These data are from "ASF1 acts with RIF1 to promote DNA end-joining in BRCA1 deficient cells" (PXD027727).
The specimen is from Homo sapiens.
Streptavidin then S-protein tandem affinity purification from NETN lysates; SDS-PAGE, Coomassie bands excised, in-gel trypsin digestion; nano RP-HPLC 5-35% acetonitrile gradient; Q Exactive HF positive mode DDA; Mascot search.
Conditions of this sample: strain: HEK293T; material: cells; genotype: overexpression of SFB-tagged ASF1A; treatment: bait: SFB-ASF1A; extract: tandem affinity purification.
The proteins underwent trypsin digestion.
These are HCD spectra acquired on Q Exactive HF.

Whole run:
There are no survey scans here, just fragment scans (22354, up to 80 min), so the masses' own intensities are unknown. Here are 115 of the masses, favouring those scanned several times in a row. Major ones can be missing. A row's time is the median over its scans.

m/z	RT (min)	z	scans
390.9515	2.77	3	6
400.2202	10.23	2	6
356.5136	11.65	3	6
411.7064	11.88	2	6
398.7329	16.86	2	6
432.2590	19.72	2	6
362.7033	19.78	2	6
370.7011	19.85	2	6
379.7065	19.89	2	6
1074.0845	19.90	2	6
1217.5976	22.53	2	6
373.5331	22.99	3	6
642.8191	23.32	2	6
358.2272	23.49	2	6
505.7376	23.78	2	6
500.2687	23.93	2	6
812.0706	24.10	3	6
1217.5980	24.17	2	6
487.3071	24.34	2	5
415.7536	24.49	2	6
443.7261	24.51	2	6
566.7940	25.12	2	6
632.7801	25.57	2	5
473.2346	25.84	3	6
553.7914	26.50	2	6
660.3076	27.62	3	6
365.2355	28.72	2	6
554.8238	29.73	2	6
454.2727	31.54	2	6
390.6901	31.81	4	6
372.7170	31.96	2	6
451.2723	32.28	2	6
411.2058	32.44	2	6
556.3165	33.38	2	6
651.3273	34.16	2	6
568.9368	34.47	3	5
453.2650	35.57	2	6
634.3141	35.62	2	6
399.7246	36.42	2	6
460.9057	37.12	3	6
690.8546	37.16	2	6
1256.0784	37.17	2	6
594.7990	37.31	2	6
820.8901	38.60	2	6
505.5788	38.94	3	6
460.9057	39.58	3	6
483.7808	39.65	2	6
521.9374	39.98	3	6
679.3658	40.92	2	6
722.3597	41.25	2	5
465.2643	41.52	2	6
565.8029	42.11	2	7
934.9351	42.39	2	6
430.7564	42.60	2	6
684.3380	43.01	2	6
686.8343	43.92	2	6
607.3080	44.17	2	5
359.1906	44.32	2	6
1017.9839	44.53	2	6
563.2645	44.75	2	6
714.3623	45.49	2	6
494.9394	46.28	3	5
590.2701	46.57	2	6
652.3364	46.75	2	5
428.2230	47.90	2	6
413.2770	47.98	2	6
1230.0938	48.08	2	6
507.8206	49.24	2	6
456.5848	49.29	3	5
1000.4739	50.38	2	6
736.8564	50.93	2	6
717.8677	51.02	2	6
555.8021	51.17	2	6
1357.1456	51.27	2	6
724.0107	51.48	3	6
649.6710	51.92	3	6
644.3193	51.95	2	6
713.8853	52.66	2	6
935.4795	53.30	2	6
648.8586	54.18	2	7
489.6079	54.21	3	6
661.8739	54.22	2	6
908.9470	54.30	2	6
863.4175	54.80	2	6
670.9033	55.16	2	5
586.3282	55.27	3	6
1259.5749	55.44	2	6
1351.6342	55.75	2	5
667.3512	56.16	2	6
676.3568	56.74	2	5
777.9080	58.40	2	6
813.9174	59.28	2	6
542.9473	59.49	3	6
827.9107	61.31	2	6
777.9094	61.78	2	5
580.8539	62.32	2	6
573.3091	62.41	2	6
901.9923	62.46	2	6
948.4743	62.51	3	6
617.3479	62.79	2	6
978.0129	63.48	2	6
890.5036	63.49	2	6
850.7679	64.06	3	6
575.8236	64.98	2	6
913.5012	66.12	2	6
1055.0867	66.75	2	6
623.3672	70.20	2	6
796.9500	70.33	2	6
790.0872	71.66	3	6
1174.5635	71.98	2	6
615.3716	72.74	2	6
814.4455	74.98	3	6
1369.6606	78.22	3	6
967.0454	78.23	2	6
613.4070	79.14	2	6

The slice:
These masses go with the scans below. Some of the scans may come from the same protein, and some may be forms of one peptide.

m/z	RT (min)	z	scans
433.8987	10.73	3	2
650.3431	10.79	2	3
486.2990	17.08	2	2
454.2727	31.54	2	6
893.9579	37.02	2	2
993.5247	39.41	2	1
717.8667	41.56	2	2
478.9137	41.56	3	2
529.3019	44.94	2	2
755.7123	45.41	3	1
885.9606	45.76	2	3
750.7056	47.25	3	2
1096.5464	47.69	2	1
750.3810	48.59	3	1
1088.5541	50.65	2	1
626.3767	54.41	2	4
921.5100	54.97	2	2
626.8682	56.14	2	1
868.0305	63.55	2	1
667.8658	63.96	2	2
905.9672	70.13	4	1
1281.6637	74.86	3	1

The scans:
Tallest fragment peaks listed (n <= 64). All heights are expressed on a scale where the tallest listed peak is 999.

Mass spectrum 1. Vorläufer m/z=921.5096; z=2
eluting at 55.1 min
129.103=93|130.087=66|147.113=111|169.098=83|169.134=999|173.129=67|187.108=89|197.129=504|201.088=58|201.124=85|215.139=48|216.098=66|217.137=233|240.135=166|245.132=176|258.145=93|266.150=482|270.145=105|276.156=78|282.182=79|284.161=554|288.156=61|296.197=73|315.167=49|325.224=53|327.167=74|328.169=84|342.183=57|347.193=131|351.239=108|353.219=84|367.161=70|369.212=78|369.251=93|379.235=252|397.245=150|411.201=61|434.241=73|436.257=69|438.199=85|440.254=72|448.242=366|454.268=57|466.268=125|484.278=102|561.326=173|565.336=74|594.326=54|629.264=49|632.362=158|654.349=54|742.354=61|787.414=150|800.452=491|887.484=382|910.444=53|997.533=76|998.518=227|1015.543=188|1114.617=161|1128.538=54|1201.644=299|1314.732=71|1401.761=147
Fragment assignments:
129.103 → y1-H2O
130.087 → y1-NH3
147.113 → y1
217.137 → a2
240.135 → internal-PAA
245.132 → b2
258.145 → y2-H2O
266.150 → internal-PVS-H2O
270.145 → internal-SLS-H2O
276.156 → y2
284.161 → internal-PVS
288.156 → internal-SLS
315.167 → internal-SVQ
327.167 → internal-SPAA
328.169 → internal-MPV
342.183 → b3
347.193 → y3
353.219 → internal-PAAL
397.245 → internal-PVSL
448.242 → y4
454.268 → internal-PAALT
484.278 → internal-PVSLS
561.326 → y5
632.362 → y6
800.452 → y8
887.484 → y9
997.533 → y10-H2O
998.518 → y10-NH3
1015.543 → y10
1114.617 → y11
1201.644 → y12
1314.732 → y13
1401.761 → y14
Peptide call: LMPVSLSVQSPAALTAEK
Confidence in the match: confident

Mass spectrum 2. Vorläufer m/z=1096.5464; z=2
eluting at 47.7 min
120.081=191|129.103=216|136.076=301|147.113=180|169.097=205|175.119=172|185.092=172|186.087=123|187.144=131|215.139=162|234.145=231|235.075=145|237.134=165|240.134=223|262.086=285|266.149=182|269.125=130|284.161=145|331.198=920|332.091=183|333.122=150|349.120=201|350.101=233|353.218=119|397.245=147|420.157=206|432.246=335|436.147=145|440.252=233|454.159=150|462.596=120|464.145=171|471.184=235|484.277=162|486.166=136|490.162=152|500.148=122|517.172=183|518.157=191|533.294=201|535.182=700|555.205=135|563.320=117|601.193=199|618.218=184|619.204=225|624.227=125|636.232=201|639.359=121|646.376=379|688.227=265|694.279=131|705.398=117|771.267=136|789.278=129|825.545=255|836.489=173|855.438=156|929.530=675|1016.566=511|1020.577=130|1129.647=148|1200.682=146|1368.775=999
Fragment assignments:
129.103 → y1-H2O
147.113 → y1
169.097 → internal-PA
185.092 → internal-SP
186.087 → internal-NA
187.144 → internal-LT-CO
215.139 → internal-LT
234.145 → y2
235.075 → internal-SM(ox)
240.134 → internal-PAA
262.086 → internal-M(ox)N
266.149 → internal-PSV-H2O
284.161 → internal-PSV
331.198 → y3
332.091 → b3-H2O
333.122 → internal-M(ox)NA
349.120 → internal-SM(ox)N
350.101 → b3
353.218 → internal-PAAL
397.245 → internal-PSVL
420.157 → internal-SM(ox)NA
432.246 → y4
436.147 → a4
440.252 → internal-PAALS
464.145 → b4
471.184 → b5-CH4SO
517.172 → b5-H2O
518.157 → b5-NH3
533.294 → y5
535.182 → b5
618.218 → b6-H2O
619.204 → b6-NH3
636.232 → b6
646.376 → y6
929.530 → y9
1016.566 → y10
1129.647 → y11
1200.682 → y12
1368.775 → y14
Peptide call: DSM(ox)NATSTPAALSPSVLTTPSK
Confidence in the match: confident

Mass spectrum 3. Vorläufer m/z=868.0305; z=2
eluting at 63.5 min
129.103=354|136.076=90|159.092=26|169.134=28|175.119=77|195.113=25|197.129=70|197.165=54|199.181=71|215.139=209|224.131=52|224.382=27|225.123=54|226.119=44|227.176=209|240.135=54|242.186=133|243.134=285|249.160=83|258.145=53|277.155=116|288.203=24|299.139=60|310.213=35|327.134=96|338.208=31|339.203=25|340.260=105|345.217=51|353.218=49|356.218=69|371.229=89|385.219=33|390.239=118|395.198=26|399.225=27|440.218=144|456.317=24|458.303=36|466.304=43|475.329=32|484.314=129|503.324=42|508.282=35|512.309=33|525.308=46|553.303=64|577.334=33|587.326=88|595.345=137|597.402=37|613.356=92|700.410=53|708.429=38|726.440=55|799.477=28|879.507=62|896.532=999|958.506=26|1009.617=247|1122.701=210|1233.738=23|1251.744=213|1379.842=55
Fragment assignments:
169.134 → internal-PV-CO
175.119 → y1
197.129 → internal-PV
199.181 → internal-LL-CO
215.139 → a2
225.123 → b2-H2O
227.176 → internal-LL
240.135 → internal-KE-H2O
242.186 → internal-LK
243.134 → b2
258.145 → internal-KE
288.203 → y2
310.213 → internal-LPV
338.208 → b3-H2O
353.218 → internal-LKE-H2O
356.218 → b3
371.229 → internal-LKE
385.219 → y3-NH3
456.317 → a4
466.304 → b4-H2O
484.314 → b4
587.326 → y5
595.345 → b5-H2O
613.356 → b5
700.410 → y6
708.429 → b6-H2O
726.440 → b6
799.477 → y7
879.507 → y8-NH3
896.532 → y8
1009.617 → y9
1122.701 → y10
1233.738 → y11-H2O
1251.744 → y11
1379.842 → y12
Peptide call: ELLKELLPVIGQNLR
Confidence in the match: confident

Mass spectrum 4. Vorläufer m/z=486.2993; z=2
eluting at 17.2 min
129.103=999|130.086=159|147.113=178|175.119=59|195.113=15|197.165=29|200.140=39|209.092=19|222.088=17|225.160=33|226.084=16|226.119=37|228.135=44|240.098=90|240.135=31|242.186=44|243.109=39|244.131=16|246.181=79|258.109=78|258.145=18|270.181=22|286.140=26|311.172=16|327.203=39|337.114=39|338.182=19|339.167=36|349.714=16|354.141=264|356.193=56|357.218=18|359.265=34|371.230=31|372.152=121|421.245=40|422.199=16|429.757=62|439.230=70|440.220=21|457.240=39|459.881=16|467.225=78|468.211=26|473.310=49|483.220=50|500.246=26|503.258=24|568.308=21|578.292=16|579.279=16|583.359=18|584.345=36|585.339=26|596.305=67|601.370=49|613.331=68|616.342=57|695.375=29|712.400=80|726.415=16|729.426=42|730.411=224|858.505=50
Fragment assignments:
129.103 → y1-H2O
130.086 → y1-NH3
147.113 → y1
225.160 → b2-NH3
242.186 → b2
246.181 → y2
327.203 → internal-NLV
354.141 → internal-EQN-H2O
356.193 → internal-QNL
359.265 → y3
371.230 → b3
372.152 → internal-EQN
421.245 → y7-NH3^2
429.757 → y7^2
473.310 → y4
500.246 → internal-KEQN
584.345 → y5-NH3
585.339 → a5
596.305 → b5-NH3
601.370 → y5
613.331 → b5
712.400 → y6-H2O
726.415 → b6
730.411 → y6
858.505 → y7
Peptide call: LKEQNLVK
Confidence in the match: confident

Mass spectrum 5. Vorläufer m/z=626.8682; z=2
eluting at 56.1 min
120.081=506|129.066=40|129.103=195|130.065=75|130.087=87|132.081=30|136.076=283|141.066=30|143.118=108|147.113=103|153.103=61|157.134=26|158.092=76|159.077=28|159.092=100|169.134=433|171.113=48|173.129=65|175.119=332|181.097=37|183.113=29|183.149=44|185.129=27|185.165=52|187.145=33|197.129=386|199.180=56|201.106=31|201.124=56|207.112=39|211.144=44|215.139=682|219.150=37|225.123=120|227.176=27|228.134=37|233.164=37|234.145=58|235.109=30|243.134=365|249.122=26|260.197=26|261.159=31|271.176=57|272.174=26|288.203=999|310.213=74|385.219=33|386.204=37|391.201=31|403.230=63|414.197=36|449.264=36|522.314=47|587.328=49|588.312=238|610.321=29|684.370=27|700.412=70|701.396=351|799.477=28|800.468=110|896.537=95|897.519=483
Relative to scan 3, this peptide measures about 482.32 Da lighter. The peaks in common include that scan's b2, y1 and y2. Moved by the same mass: scan 3's y12 to 897.519 (y8 here).
Fragment assignments:
143.118 → internal-IG-CO
158.092 → y1-NH3
169.134 → internal-PV-CO
171.113 → internal-IG
175.119 → y1
183.149 → internal-LP-CO
197.129 → internal-PV
199.180 → internal-LL-CO
211.144 → internal-LP
215.139 → a2
225.123 → b2-H2O
227.176 → internal-LL
243.134 → b2
271.176 → y2-NH3
288.203 → y2
310.213 → internal-LPV
385.219 → y3-H2O
386.204 → y3-NH3
403.230 → y3
414.197 → internal-IGQN(deam)
449.264 → y8^2
588.312 → y5
610.321 → internal-PVIGQN(deam)
684.370 → y6-NH3
701.396 → y6
800.468 → y7
897.519 → y8
Peptide call: ELLPVIGQN(deam)LR
Confidence in the match: confident

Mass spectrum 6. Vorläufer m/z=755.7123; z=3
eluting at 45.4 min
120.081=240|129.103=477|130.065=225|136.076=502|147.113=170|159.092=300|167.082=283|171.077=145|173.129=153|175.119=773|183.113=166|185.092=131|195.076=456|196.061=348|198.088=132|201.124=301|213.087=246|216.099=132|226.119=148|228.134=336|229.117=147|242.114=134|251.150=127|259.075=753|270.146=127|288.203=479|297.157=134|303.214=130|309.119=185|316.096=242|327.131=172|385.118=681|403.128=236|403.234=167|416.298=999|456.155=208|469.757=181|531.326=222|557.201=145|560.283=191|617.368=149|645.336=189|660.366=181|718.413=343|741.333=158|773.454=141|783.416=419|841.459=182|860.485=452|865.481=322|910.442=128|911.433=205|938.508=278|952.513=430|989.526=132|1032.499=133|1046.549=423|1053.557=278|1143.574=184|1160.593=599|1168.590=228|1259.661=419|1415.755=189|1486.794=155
Fragment assignments:
129.103 → y1-H2O
147.113 → y1
198.088 → internal-GSA-H2O
213.087 → b2-CH4SO
216.099 → internal-GSA
228.134 → internal-VAG
259.075 → b2-H2O
303.214 → y2
316.096 → b3-H2O
403.128 → b4-H2O
416.298 → y3
531.326 → y4
660.366 → y5
773.454 → y6
860.485 → y7
989.526 → y8
1046.549 → y9
1143.574 → y10-NH3
1160.593 → y10
1259.661 → y11
1415.755 → y13
1486.794 → y14
Peptide call: EM(ox)GSATSVAGVVNGESLEDIRK
Confidence in the match: probable

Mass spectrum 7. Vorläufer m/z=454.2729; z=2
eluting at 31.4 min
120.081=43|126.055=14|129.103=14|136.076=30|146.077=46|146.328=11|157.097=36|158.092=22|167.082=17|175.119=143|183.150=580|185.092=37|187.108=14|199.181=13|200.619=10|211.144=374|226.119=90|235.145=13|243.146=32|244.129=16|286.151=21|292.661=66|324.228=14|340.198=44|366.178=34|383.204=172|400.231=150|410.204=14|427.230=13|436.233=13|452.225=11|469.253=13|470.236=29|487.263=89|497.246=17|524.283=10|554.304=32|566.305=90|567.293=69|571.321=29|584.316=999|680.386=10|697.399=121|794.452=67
Fragment assignments:
157.097 → internal-PS-CO
158.092 → y1-NH3
167.082 → internal-PS-H2O
175.119 → y1
183.150 → a2
185.092 → internal-PS
211.144 → b2
226.119 → internal-PQ
286.151 → y2-NH3
292.661 → y5^2
324.228 → b3
340.198 → y6-H2O^2
383.204 → y3-NH3
400.231 → y3
410.204 → internal-PSPQ
469.253 → y4-H2O
470.236 → y4-NH3
487.263 → y4
566.305 → y5-H2O
567.293 → y5-NH3
584.316 → y5
697.399 → y6
794.452 → y7
Peptide call: LPIPSPQR
Confidence in the match: confident

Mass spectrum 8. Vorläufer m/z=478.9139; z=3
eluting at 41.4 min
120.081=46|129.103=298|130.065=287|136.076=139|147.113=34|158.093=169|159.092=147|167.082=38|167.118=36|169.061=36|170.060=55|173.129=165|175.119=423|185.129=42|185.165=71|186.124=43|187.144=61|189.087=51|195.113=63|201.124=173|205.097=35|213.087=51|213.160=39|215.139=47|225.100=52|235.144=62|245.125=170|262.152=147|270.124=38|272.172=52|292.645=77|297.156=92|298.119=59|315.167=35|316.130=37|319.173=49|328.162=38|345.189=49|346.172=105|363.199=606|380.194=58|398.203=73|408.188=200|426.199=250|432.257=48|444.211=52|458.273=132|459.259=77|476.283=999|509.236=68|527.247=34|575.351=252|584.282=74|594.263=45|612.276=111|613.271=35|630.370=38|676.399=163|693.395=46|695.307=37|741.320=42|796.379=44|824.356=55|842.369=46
Fragment assignments:
158.093 → y1-NH3
159.092 → Imm-W
169.061 → b2-H2O
173.129 → internal-TV-CO
175.119 → y1
185.165 → internal-VL-CO
186.124 → internal-GK
187.144 → internal-LT-CO
189.087 → internal-TS
201.124 → internal-TV
213.160 → internal-VL
215.139 → internal-LT
245.125 → y2-NH3
262.152 → y2
297.156 → b3-H2O
298.119 → internal-EW-H2O
315.167 → b3
316.130 → internal-EW
345.189 → y3-H2O
346.172 → y3-NH3
363.199 → y3
426.199 → b4-H2O
444.211 → b4
458.273 → y4-H2O
459.259 → y4-NH3
476.283 → y4
575.351 → y5
612.276 → b5-H2O
676.399 → y6
741.320 → b6-H2O
842.369 → b7-H2O
Peptide call: EGKEWETVLTSR
Confidence in the match: confident

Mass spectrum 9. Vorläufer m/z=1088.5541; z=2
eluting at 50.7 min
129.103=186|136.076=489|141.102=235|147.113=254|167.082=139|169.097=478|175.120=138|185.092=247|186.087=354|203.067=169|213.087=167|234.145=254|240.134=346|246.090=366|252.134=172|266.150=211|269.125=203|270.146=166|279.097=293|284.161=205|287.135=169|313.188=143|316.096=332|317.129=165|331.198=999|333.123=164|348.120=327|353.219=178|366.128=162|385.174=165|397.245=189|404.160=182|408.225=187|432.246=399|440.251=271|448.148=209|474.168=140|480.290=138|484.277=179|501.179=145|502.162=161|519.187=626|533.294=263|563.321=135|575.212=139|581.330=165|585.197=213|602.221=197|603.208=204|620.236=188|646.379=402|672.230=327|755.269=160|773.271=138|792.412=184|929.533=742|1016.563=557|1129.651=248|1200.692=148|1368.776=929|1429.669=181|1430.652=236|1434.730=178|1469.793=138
Relative to scan 2, the neutral mass is about 15.98 Da lighter. Recurring here: scan 2's y4, y5, y6, y9, y10, y11, y12 and y14. Moved by the same mass: that scan's b5 to 519.187, b6 to 620.236.
Fragment assignments:
129.103 → y1-H2O
141.102 → internal-PA-CO
147.113 → y1
167.082 → internal-SP-H2O
169.097 → internal-PA
185.092 → internal-SP
186.087 → internal-NA
203.067 → b2
234.145 → y2
240.134 → internal-PAA
246.090 → internal-MN
252.134 → internal-TPA-H2O
266.150 → internal-PSV-H2O
269.125 → internal-NAT-H2O
270.146 → internal-TPA
284.161 → internal-PSV
287.135 → internal-NAT
313.188 → y3-H2O
316.096 → b3-H2O
317.129 → internal-MNA
331.198 → y3
333.123 → internal-SMN
353.219 → internal-PAAL
397.245 → internal-PSVL
404.160 → internal-SMNA
432.246 → y4
440.251 → internal-PAALS
448.148 → b4
501.179 → b5-H2O
502.162 → b5-NH3
519.187 → b5
533.294 → y5
602.221 → b6-H2O
603.208 → b6-NH3
620.236 → b6
646.379 → y6
929.533 → y9
1016.563 → y10
1129.651 → y11
1200.692 → y12
1368.776 → y14
Peptide call: DSMNATSTPAALSPSVLTTPSK
Confidence in the match: probable

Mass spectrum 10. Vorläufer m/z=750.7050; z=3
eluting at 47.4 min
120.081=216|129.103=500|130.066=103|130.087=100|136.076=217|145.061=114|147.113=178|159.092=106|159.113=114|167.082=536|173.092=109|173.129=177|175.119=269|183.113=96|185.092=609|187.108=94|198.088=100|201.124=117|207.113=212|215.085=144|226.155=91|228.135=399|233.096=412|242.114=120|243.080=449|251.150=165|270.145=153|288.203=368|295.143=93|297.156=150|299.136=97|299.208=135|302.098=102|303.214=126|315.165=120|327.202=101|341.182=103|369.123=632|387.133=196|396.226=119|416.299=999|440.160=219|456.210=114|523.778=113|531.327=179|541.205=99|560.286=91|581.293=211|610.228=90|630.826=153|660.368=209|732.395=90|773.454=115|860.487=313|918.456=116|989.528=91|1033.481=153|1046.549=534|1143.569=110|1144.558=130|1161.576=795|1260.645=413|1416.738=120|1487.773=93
Against scan 6, this peptide measures about 15.02 Da lighter. Recurring here: scan 6's y2, y3, y4, y5, y6, y7, y8 and y9.
Fragment assignments:
129.103 → y1-H2O
130.087 → y1-NH3
145.061 → internal-GS
147.113 → y1
159.113 → internal-SV-CO
173.092 → internal-AT
173.129 → internal-SL-CO
183.113 → internal-SL-H2O
187.108 → internal-SV
201.124 → internal-SL
228.135 → internal-VAG
233.096 → a2
243.080 → b2-H2O
302.098 → internal-N(deam)GE
303.214 → y2
315.165 → internal-SVAG
327.202 → internal-VAGV
387.133 → b4-H2O
416.299 → y3
523.778 → y9^2
531.327 → y4
581.293 → y10^2
630.826 → y11^2
660.368 → y5
773.454 → y6
860.487 → y7
989.528 → y8
1046.549 → y9
1143.569 → y10-H2O
1144.558 → y10-NH3
1161.576 → y10
1260.645 → y11
1416.738 → y13
1487.773 → y14
Peptide call: EMGSATSVAGVVN(deam)GESLEDIRK
Confidence in the match: confident

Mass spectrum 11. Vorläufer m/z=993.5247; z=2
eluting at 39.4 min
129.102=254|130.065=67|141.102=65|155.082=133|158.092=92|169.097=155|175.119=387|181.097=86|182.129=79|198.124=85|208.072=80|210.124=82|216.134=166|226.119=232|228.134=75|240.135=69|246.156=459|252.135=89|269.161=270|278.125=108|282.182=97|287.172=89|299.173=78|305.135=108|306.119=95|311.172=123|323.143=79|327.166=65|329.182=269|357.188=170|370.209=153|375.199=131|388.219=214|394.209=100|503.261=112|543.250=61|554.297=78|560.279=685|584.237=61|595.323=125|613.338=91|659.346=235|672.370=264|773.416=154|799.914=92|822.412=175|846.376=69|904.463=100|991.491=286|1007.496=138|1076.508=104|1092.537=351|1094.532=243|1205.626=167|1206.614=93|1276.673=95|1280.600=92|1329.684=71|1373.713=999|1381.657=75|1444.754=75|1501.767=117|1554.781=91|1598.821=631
Fragment assignments:
141.102 → internal-AP-CO
155.082 → internal-PG
158.092 → y1-NH3
169.097 → internal-AP
175.119 → y1
198.124 → b2-H2O
216.134 → b2
226.119 → internal-PGA
240.135 → internal-APA
269.161 → b3-H2O
282.182 → internal-PAL
287.172 → b3
327.166 → internal-ATPG
370.209 → b4-H2O
388.219 → b4
394.209 → internal-PGAPA
595.323 → b7-H2O
613.338 → b7
672.370 → y6
773.416 → y7
799.914 → y16^2
904.463 → y8
991.491 → y9
1092.537 → y10
1205.626 → y11
1276.673 → y12
1373.713 → y13
1444.754 → y14
1501.767 → y15
1598.821 → y16
Peptide call: SKATPGAPALTSMTPTAVER
Confidence in the match: confident

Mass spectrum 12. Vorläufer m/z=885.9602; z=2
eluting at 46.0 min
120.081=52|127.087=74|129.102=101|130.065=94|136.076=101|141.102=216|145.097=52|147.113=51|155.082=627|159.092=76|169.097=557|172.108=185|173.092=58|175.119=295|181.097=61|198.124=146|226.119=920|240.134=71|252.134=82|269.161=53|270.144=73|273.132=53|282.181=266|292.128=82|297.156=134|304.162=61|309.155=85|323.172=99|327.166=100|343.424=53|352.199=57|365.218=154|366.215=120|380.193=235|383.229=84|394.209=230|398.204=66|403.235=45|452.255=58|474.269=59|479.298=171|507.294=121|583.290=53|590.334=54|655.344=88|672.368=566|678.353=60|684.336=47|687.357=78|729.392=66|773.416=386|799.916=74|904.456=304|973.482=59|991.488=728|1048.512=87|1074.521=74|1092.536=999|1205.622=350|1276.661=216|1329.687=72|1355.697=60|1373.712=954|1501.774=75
Compared with scan 11, this peptide measures about 215.13 Da lighter. Recurring here: scan 11's y8, y9, y10, y11, y12, y13, y15 and y16^2. Shifted by that mass: that scan's b4 to 173.092 (b2 here), b7 to 398.204 (b5 here).
Fragment assignments:
141.102 → internal-AP-CO
145.097 → a2
155.082 → b2-H2O
169.097 → internal-AP
173.092 → b2
175.119 → y1
226.119 → internal-PGA
240.134 → internal-APA
252.134 → b3-H2O
270.144 → b3
282.181 → internal-PAL
297.156 → internal-GAPA
304.162 → y2
309.155 → b4-H2O
323.172 → internal-PGAP
327.166 → b4
380.193 → b5-H2O
383.229 → internal-PALT
394.209 → internal-PGAPA
398.204 → b5
474.269 → y4
507.294 → internal-PGAPAL
655.344 → y6-NH3
672.368 → y6
678.353 → y13-H2O^2
687.357 → y13^2
773.416 → y7
799.916 → y16^2
904.456 → y8
973.482 → y9-H2O
991.488 → y9
1074.521 → y10-H2O
1092.536 → y10
1205.622 → y11
1276.661 → y12
1355.697 → y13-H2O
1373.712 → y13
1501.774 → y15
Peptide call: ATPGAPALTSMTPTAVER
Confidence in the match: confident

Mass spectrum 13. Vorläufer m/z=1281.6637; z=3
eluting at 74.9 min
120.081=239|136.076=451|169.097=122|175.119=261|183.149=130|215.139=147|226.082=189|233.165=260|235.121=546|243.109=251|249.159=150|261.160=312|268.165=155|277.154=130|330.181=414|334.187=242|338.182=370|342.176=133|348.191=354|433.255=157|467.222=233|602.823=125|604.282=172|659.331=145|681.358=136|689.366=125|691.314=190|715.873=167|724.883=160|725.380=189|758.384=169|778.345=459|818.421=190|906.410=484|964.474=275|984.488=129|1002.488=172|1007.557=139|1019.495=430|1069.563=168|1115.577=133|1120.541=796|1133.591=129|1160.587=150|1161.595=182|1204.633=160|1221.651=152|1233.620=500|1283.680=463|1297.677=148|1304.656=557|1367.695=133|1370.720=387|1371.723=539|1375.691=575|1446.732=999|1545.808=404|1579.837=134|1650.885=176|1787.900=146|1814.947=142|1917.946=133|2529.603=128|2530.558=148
Fragment assignments:
120.081 → Imm-F
136.076 → Imm-Y
175.119 → y1
215.139 → internal-TL
233.165 → a2
243.109 → internal-NQ
249.159 → internal-YL-CO
261.160 → b2
277.154 → internal-YL
330.181 → b3-H2O
334.187 → internal-VPH
338.182 → y2
342.176 → internal-NQV
348.191 → b3
433.255 → internal-VPHV
467.222 → y3
604.282 → y4
691.314 → y5
724.883 → b13-H2O^2
725.380 → b13-NH3^2
778.345 → y6
906.410 → y7
1007.557 → b9
1019.495 → y8
1120.541 → y9
1233.620 → y10
1304.656 → y11
1375.691 → y12
1446.732 → y13
1545.808 → y14
1579.837 → b14
1650.885 → b15
1787.900 → y16
Peptide call: LFSVPHVVQQETTLAYLENQVAAALTLQSSHEYR
Confidence in the match: confident

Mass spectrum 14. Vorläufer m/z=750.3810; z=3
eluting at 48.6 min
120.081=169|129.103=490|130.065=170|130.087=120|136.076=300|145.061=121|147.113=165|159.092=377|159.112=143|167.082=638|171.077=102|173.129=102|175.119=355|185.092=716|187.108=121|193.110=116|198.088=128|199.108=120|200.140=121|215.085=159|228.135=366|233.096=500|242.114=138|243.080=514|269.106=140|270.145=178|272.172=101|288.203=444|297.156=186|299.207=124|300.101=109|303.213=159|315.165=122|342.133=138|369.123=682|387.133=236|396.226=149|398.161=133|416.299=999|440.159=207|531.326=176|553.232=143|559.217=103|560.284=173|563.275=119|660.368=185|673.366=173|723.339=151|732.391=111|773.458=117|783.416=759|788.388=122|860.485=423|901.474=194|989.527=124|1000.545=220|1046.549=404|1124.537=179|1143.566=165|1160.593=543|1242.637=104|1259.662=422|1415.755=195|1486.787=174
Relative to scan 10, this peptide measures about 0.97 Da lighter. Shared peaks include scan 10's y2, y3, y4, y5, y6, y7, y8 and y9. Shifted by that mass: that scan's y10 to 1160.593, y11 to 1259.662, y13 to 1415.755, y14 to 1486.787.
Fragment assignments:
129.103 → y1-H2O
130.087 → y1-NH3
147.113 → y1
200.140 → y3-NH3^2
228.135 → internal-VAG
233.096 → a2
243.080 → b2-H2O
300.101 → b3-H2O
303.213 → y2
315.165 → internal-SVAG
387.133 → b4-H2O
416.299 → y3
531.326 → y4
559.217 → b6-H2O
660.368 → y5
773.458 → y6
860.485 → y7
989.527 → y8
1046.549 → y9
1143.566 → y10-NH3
1160.593 → y10
1242.637 → y11-NH3
1259.662 → y11
1415.755 → y13
1486.787 → y14
Peptide call: EMGSATSVAGVVNGESLEDIRK
Confidence in the match: probable
Probable co-eluting peptide: HMFHVAWVDPEDPYKGYR (3+), giving y1 175.119, b2 269.106, b4 553.232, b6 723.339, y6 783.416, y9 1124.537

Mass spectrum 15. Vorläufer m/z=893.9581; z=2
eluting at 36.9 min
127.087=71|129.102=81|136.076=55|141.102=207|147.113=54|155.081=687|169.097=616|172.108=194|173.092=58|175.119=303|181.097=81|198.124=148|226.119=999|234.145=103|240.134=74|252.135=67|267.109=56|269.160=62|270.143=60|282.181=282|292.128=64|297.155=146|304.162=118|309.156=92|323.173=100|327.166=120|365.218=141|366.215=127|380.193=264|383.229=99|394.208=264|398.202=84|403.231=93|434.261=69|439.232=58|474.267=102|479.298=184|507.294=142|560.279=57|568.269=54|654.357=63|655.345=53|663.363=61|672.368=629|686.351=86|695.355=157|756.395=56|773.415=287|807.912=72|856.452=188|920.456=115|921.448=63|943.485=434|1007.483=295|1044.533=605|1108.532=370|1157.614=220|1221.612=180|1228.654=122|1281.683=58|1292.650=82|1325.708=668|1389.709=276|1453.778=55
Relative to scan 12, this peptide measures about 16.00 Da heavier. Recurring here: that scan's b3, b4, b5, y1, y2, y4, y6 and y7. Moved by the same mass: scan 12's y8 to 920.456, y9 to 1007.483, y10 to 1108.532, y11 to 1221.612, y12 to 1292.650.
Fragment assignments:
141.102 → internal-AP-CO
155.081 → b2-H2O
169.097 → internal-AP
173.092 → b2
175.119 → y1
226.119 → internal-PGA
240.134 → internal-APA
252.135 → b3-H2O
270.143 → b3
282.181 → internal-PAL
297.155 → internal-GAPA
304.162 → y2
309.156 → b4-H2O
323.173 → internal-PGAP
327.166 → b4
380.193 → b5-H2O
383.229 → internal-PALT
394.208 → internal-PGAPA
398.202 → b5
403.231 → y3
474.267 → y4
507.294 → internal-PGAPAL
654.357 → y6-H2O
655.345 → y6-NH3
672.368 → y6
686.351 → y13-H2O^2
695.355 → y13^2
756.395 → y7-NH3
773.415 → y7
807.912 → y16^2
856.452 → y8-CH4SO
920.456 → y8
943.485 → y9-CH4SO
1007.483 → y9
1044.533 → y10-CH4SO
1108.532 → y10
1157.614 → y11-CH4SO
1221.612 → y11
1228.654 → y12-CH4SO
1292.650 → y12
1325.708 → y13-CH4SO
1389.709 → y13
Peptide call: ATPGAPALTSM(ox)TPTAVER
Confidence in the match: confident

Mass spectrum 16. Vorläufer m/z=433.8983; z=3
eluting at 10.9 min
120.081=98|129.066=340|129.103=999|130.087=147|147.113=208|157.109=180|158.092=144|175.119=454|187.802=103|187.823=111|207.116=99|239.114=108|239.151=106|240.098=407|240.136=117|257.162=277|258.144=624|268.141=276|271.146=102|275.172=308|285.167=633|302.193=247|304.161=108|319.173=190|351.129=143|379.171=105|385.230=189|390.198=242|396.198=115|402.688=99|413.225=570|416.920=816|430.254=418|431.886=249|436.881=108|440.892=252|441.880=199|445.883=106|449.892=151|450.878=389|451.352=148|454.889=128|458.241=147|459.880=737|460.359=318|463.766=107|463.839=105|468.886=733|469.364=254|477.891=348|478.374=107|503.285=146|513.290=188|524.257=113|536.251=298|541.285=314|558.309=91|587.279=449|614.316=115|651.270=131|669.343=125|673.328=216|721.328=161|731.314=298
Fragment assignments:
129.103 → y1-H2O
130.087 → y1-NH3
147.113 → y1
207.116 → b3^2
257.162 → y2-H2O
258.144 → y2-NH3
268.141 → b2-NH3
271.146 → b4^2
275.172 → y2
285.167 → b2
385.230 → a3
390.198 → y3
396.198 → b3-NH3
413.225 → b3
503.285 → y4
513.290 → a4
524.257 → b4-NH3
541.285 → b4
614.316 → y5-NH3
669.343 → b5
Peptide call: RQQQQQLDQK
Confidence in the match: confident

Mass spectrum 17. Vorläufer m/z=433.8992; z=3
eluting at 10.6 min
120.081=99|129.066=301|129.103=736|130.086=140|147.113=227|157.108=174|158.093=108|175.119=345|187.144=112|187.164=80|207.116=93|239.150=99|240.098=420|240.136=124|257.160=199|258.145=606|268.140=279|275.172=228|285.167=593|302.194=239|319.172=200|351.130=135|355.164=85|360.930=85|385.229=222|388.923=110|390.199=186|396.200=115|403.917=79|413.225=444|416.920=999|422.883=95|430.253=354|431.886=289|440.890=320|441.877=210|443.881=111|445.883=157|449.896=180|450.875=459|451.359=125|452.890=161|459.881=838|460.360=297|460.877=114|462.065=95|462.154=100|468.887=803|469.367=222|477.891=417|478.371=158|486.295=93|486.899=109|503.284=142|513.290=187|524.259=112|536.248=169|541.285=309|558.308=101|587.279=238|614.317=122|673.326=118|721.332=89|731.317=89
The same precursor as scan 16 and at about the same time. Shared peaks include that scan's b2, b3, b3^2, b4, y1, y2, y3 and y4.
Fragment assignments:
129.103 → y1-H2O
130.086 → y1-NH3
147.113 → y1
207.116 → b3^2
257.160 → y2-H2O
258.145 → y2-NH3
268.140 → b2-NH3
275.172 → y2
285.167 → b2
385.229 → a3
390.199 → y3
396.200 → b3-NH3
413.225 → b3
503.284 → y4
513.290 → a4
524.259 → b4-NH3
541.285 → b4
614.317 → y5-NH3
Peptide call: RQQQQQLDQK
Confidence in the match: confident

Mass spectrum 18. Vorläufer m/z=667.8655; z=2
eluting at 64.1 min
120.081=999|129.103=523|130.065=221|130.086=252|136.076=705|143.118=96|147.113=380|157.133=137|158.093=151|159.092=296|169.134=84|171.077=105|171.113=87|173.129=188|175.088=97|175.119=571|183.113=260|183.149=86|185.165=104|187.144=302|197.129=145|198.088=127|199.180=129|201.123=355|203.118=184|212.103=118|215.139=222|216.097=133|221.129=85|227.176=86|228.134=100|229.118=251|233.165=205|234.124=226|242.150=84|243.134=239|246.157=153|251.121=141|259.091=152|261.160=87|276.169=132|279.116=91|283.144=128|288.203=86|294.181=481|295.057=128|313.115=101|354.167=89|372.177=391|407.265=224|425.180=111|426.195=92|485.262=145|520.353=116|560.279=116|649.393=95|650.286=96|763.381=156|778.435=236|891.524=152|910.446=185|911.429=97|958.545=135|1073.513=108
Fragment assignments:
120.081 → Imm-F
129.103 → y1-H2O
130.086 → y1-NH3
147.113 → y1
201.123 → a2
229.118 → b2
276.169 → y2-H2O
294.181 → y2
354.167 → internal-LEE-H2O
372.177 → internal-LEE
407.265 → y3
426.195 → b4-H2O
485.262 → internal-LEEI
520.353 → y4
649.393 → y5
778.435 → y6
891.524 → y7
910.446 → b8-H2O
911.429 → b8-NH3
Peptide call: LDNTLEEIIFK
Confidence in the match: confident

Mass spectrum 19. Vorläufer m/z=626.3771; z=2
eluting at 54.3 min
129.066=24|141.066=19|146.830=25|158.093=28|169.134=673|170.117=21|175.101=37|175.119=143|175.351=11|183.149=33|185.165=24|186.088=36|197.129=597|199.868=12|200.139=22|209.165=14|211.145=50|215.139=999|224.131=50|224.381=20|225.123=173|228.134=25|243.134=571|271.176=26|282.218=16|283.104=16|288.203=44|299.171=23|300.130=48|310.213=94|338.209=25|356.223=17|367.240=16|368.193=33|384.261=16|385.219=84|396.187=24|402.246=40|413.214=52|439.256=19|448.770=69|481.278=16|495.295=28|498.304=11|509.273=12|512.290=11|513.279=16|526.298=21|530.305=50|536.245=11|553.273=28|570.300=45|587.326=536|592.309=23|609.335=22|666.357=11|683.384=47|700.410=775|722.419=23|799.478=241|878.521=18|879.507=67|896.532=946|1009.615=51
Compared with scan 5, this peptide measures about 0.98 Da lighter. Shared peaks include scan 5's b2, y1 and y2. Moved by the same mass: scan 5's y3 to 402.246, y5 to 587.326, y6 to 700.410, y7 to 799.478, y8 to 896.532.
Fragment assignments:
158.093 → y1-NH3
169.134 → internal-PV-CO
175.119 → y1
183.149 → internal-LP-CO
186.088 → internal-GQ
197.129 → internal-PV
200.139 → internal-NL-CO
211.145 → internal-LP
215.139 → a2
225.123 → b2-H2O
228.134 → internal-NL
243.134 → b2
271.176 → y2-NH3
288.203 → y2
299.171 → internal-IGQ
300.130 → internal-GQN
310.213 → internal-LPV
338.209 → b3-H2O
385.219 → y3-NH3
402.246 → y3
413.214 → internal-IGQN
448.770 → y8^2
495.295 → internal-PVIGQ
513.279 → y4-NH3
530.305 → y4
570.300 → y5-NH3
587.326 → y5
609.335 → internal-PVIGQN
683.384 → y6-NH3
700.410 → y6
799.478 → y7
879.507 → y8-NH3
896.532 → y8
1009.615 → y9
Peptide call: ELLPVIGQNLR
Confidence in the match: confident

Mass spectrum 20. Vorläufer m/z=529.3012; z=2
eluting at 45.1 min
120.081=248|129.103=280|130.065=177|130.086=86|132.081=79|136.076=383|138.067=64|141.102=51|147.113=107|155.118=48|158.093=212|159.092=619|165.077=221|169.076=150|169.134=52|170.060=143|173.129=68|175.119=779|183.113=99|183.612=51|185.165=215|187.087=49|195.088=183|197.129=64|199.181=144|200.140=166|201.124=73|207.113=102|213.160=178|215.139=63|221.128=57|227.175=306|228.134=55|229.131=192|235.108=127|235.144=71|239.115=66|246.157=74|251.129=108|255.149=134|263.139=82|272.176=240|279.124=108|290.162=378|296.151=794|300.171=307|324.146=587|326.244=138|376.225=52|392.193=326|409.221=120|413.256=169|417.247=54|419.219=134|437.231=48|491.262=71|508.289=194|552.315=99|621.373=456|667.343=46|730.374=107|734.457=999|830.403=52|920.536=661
Fragment assignments:
136.076 → Imm-Y
158.093 → y1-NH3
159.092 → Imm-W
175.119 → y1
185.165 → internal-LV-CO
199.181 → internal-LL-CO
207.113 → internal-YA-CO
213.160 → internal-LV
227.175 → internal-LL
229.131 → y2-NH3
235.108 → internal-YA
235.144 → internal-VY-CO
246.157 → y2
263.139 → internal-VY
272.176 → internal-WL-CO
296.151 → a2
300.171 → internal-WL
324.146 → b2
326.244 → internal-LLV
376.225 → internal-LVY
392.193 → y3-NH3
409.221 → y3
413.256 → internal-WLL
419.219 → b3-H2O
437.231 → b3
491.262 → y4-NH3
508.289 → y4
621.373 → y5
734.457 → y6
920.536 → y7
Peptide call: HWLLVYAR
Confidence in the match: confident

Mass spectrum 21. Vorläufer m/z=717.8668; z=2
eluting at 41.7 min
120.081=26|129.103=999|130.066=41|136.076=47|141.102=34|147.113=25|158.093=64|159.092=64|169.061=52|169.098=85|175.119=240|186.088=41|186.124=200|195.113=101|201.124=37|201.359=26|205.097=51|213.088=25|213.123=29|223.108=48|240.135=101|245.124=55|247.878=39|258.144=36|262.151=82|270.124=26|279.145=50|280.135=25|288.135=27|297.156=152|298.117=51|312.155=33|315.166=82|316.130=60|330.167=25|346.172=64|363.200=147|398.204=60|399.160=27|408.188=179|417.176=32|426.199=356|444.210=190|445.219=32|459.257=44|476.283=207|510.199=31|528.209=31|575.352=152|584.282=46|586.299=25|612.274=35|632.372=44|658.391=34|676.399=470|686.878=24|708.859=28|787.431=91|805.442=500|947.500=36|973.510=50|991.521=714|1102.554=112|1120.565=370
Same neutral mass as scan 8, in a different charge state and at about the same time. Recurring here: scan 8's b3, b4, y1, y2, y3, y4, y5 and y6.
Fragment assignments:
158.093 → y1-NH3
159.092 → Imm-W
169.061 → b2-H2O
175.119 → y1
186.124 → internal-GK
201.124 → internal-TV
240.135 → internal-KE-H2O
245.124 → y2-NH3
258.144 → internal-KE
262.151 → y2
288.135 → internal-EW-CO
297.156 → b3-H2O
298.117 → internal-EW-H2O
312.155 → internal-ETV-H2O
315.166 → b3
316.130 → internal-EW
330.167 → internal-ETV
346.172 → y3-NH3
363.200 → y3
417.176 → internal-WET
426.199 → b4-H2O
444.210 → b4
459.257 → y4-NH3
476.283 → y4
575.352 → y5
612.274 → b5-H2O
658.391 → y6-H2O
676.399 → y6
708.859 → precursor-H2O^2
787.431 → y7-H2O
805.442 → y7
973.510 → y8-H2O
991.521 → y8
1102.554 → y9-H2O
1120.565 → y9
Peptide call: EGKEWETVLTSR
Confidence in the match: confident

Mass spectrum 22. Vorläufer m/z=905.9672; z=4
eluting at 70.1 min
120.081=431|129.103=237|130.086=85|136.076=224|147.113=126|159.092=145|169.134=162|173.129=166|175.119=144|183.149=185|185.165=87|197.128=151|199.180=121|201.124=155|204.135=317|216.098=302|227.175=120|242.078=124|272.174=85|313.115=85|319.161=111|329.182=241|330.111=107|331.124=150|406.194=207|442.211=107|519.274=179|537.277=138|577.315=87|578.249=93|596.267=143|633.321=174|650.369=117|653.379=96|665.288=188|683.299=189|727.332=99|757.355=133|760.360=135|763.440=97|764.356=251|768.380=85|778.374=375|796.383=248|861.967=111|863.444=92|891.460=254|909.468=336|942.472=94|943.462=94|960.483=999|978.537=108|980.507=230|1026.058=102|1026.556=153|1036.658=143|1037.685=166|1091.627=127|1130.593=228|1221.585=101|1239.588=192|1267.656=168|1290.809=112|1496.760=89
Fragment assignments:
129.103 → y1-H2O
130.086 → y1-NH3
147.113 → y1
169.134 → internal-PV-CO
173.129 → internal-SL-CO
197.128 → internal-PV
199.180 → internal-IL-CO
201.124 → internal-SL
204.135 → y2
216.098 → internal-SQ
227.175 → internal-IL
319.161 → y3
329.182 → internal-SQI
331.124 → internal-AGSD
406.194 → y4
442.211 → internal-PVMN
519.274 → y5
578.249 → b5-H2O
596.267 → b5
633.321 → y6
665.288 → b6-H2O
683.299 → b6
727.332 → b14-H2O^2
764.356 → y7
778.374 → b7-H2O
796.383 → b7
861.967 → y16^2
891.460 → b8-H2O
909.468 → b8
943.462 → y9-NH3
960.483 → y9
980.507 → b9
1026.058 → y19^2
1026.556 → y19^2 iso1
1130.593 → y11
1221.585 → b12-H2O
1239.588 → b12
1267.656 → y12
1496.760 → y14
Peptide call: EESLHSILAGSDMTVSQILLTQHGIPVMNLSDGK
Confidence in the match: confident

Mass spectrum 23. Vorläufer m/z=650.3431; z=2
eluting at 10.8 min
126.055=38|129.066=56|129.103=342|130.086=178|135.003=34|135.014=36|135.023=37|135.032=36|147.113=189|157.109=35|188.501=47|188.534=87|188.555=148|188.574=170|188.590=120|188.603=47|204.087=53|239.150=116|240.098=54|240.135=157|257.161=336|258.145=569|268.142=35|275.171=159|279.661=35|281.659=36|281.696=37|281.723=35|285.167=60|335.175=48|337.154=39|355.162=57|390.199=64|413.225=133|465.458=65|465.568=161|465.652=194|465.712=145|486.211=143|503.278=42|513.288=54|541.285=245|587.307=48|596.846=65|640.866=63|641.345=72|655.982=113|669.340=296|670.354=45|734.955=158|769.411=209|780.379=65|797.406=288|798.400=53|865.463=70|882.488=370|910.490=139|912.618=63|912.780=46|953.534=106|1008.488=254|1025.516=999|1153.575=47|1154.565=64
Same neutral mass as scan 16, in a different charge state and at about the same time. Recurring here: that scan's b2, b3, b4, b5, y1, y2, y3 and y4.
Fragment assignments:
129.103 → y1-H2O
130.086 → y1-NH3
147.113 → y1
257.161 → y2-H2O
258.145 → y2-NH3
268.142 → b2-NH3
275.171 → y2
285.167 → b2
335.175 → b5^2
390.199 → y3
413.225 → b3
503.278 → y4
513.288 → a4
541.285 → b4
641.345 → precursor-H2O^2
669.340 → b5
769.411 → a6
780.379 → b6-NH3
797.406 → b6
882.488 → a7
910.490 → b7
1008.488 → b8-NH3
1025.516 → b8
1153.575 → b9
Peptide call: RQQQQQLDQK
Confidence in the match: confident

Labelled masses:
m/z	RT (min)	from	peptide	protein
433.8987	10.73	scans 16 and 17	RQQQQQLDQK	HIRA
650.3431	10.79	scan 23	RQQQQQLDQK	HIRA
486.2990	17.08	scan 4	LKEQNLVK	HIRA
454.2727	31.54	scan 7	LPIPSPQR	HIRA
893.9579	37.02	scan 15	ATPGAPALTSM(ox)TPTAVER	HIRA
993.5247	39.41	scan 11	SKATPGAPALTSMTPTAVER	HIRA
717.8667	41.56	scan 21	EGKEWETVLTSR	HIRA
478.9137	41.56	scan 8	EGKEWETVLTSR	HIRA
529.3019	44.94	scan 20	HWLLVYAR	HIRA
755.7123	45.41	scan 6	EM(ox)GSATSVAGVVNGESLEDIRK	HIRA
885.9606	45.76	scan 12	ATPGAPALTSMTPTAVER	HIRA
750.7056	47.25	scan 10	EMGSATSVAGVVN(deam)GESLEDIRK	HIRA
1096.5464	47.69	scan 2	DSM(ox)NATSTPAALSPSVLTTPSK	HIRA
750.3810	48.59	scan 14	EMGSATSVAGVVNGESLEDIRK	HIRA
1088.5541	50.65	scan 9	DSMNATSTPAALSPSVLTTPSK	HIRA
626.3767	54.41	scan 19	ELLPVIGQNLR	HIRA
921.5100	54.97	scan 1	LMPVSLSVQSPAALTAEK	HIRA
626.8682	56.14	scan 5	ELLPVIGQN(deam)LR	HIRA
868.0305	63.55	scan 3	ELLKELLPVIGQNLR	HIRA
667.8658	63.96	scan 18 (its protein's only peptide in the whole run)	LDNTLEEIIFK	PCGF5 (rests on one peptide)
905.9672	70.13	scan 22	EESLHSILAGSDMTVSQILLTQHGIPVMNLSDGK	HIRA
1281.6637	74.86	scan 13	LFSVPHVVQQETTLAYLENQVAAALTLQSSHEYR	HIRA

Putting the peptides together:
- Scans 1, 2, 3, 4, 5, 6, 7, 8, 9, 10, 11, 12, 13, 14, 15, 16, 17, 19, 20, 21, 22 and 23: 14 peptides of Protein HIRA (HIRA, P54198). These scans cover residues 407-416, 422-443, 537-558, 573-600, 652-669, 683-690, 726-737, 810-843, 903-944 and 985-999 of its 1017 residues.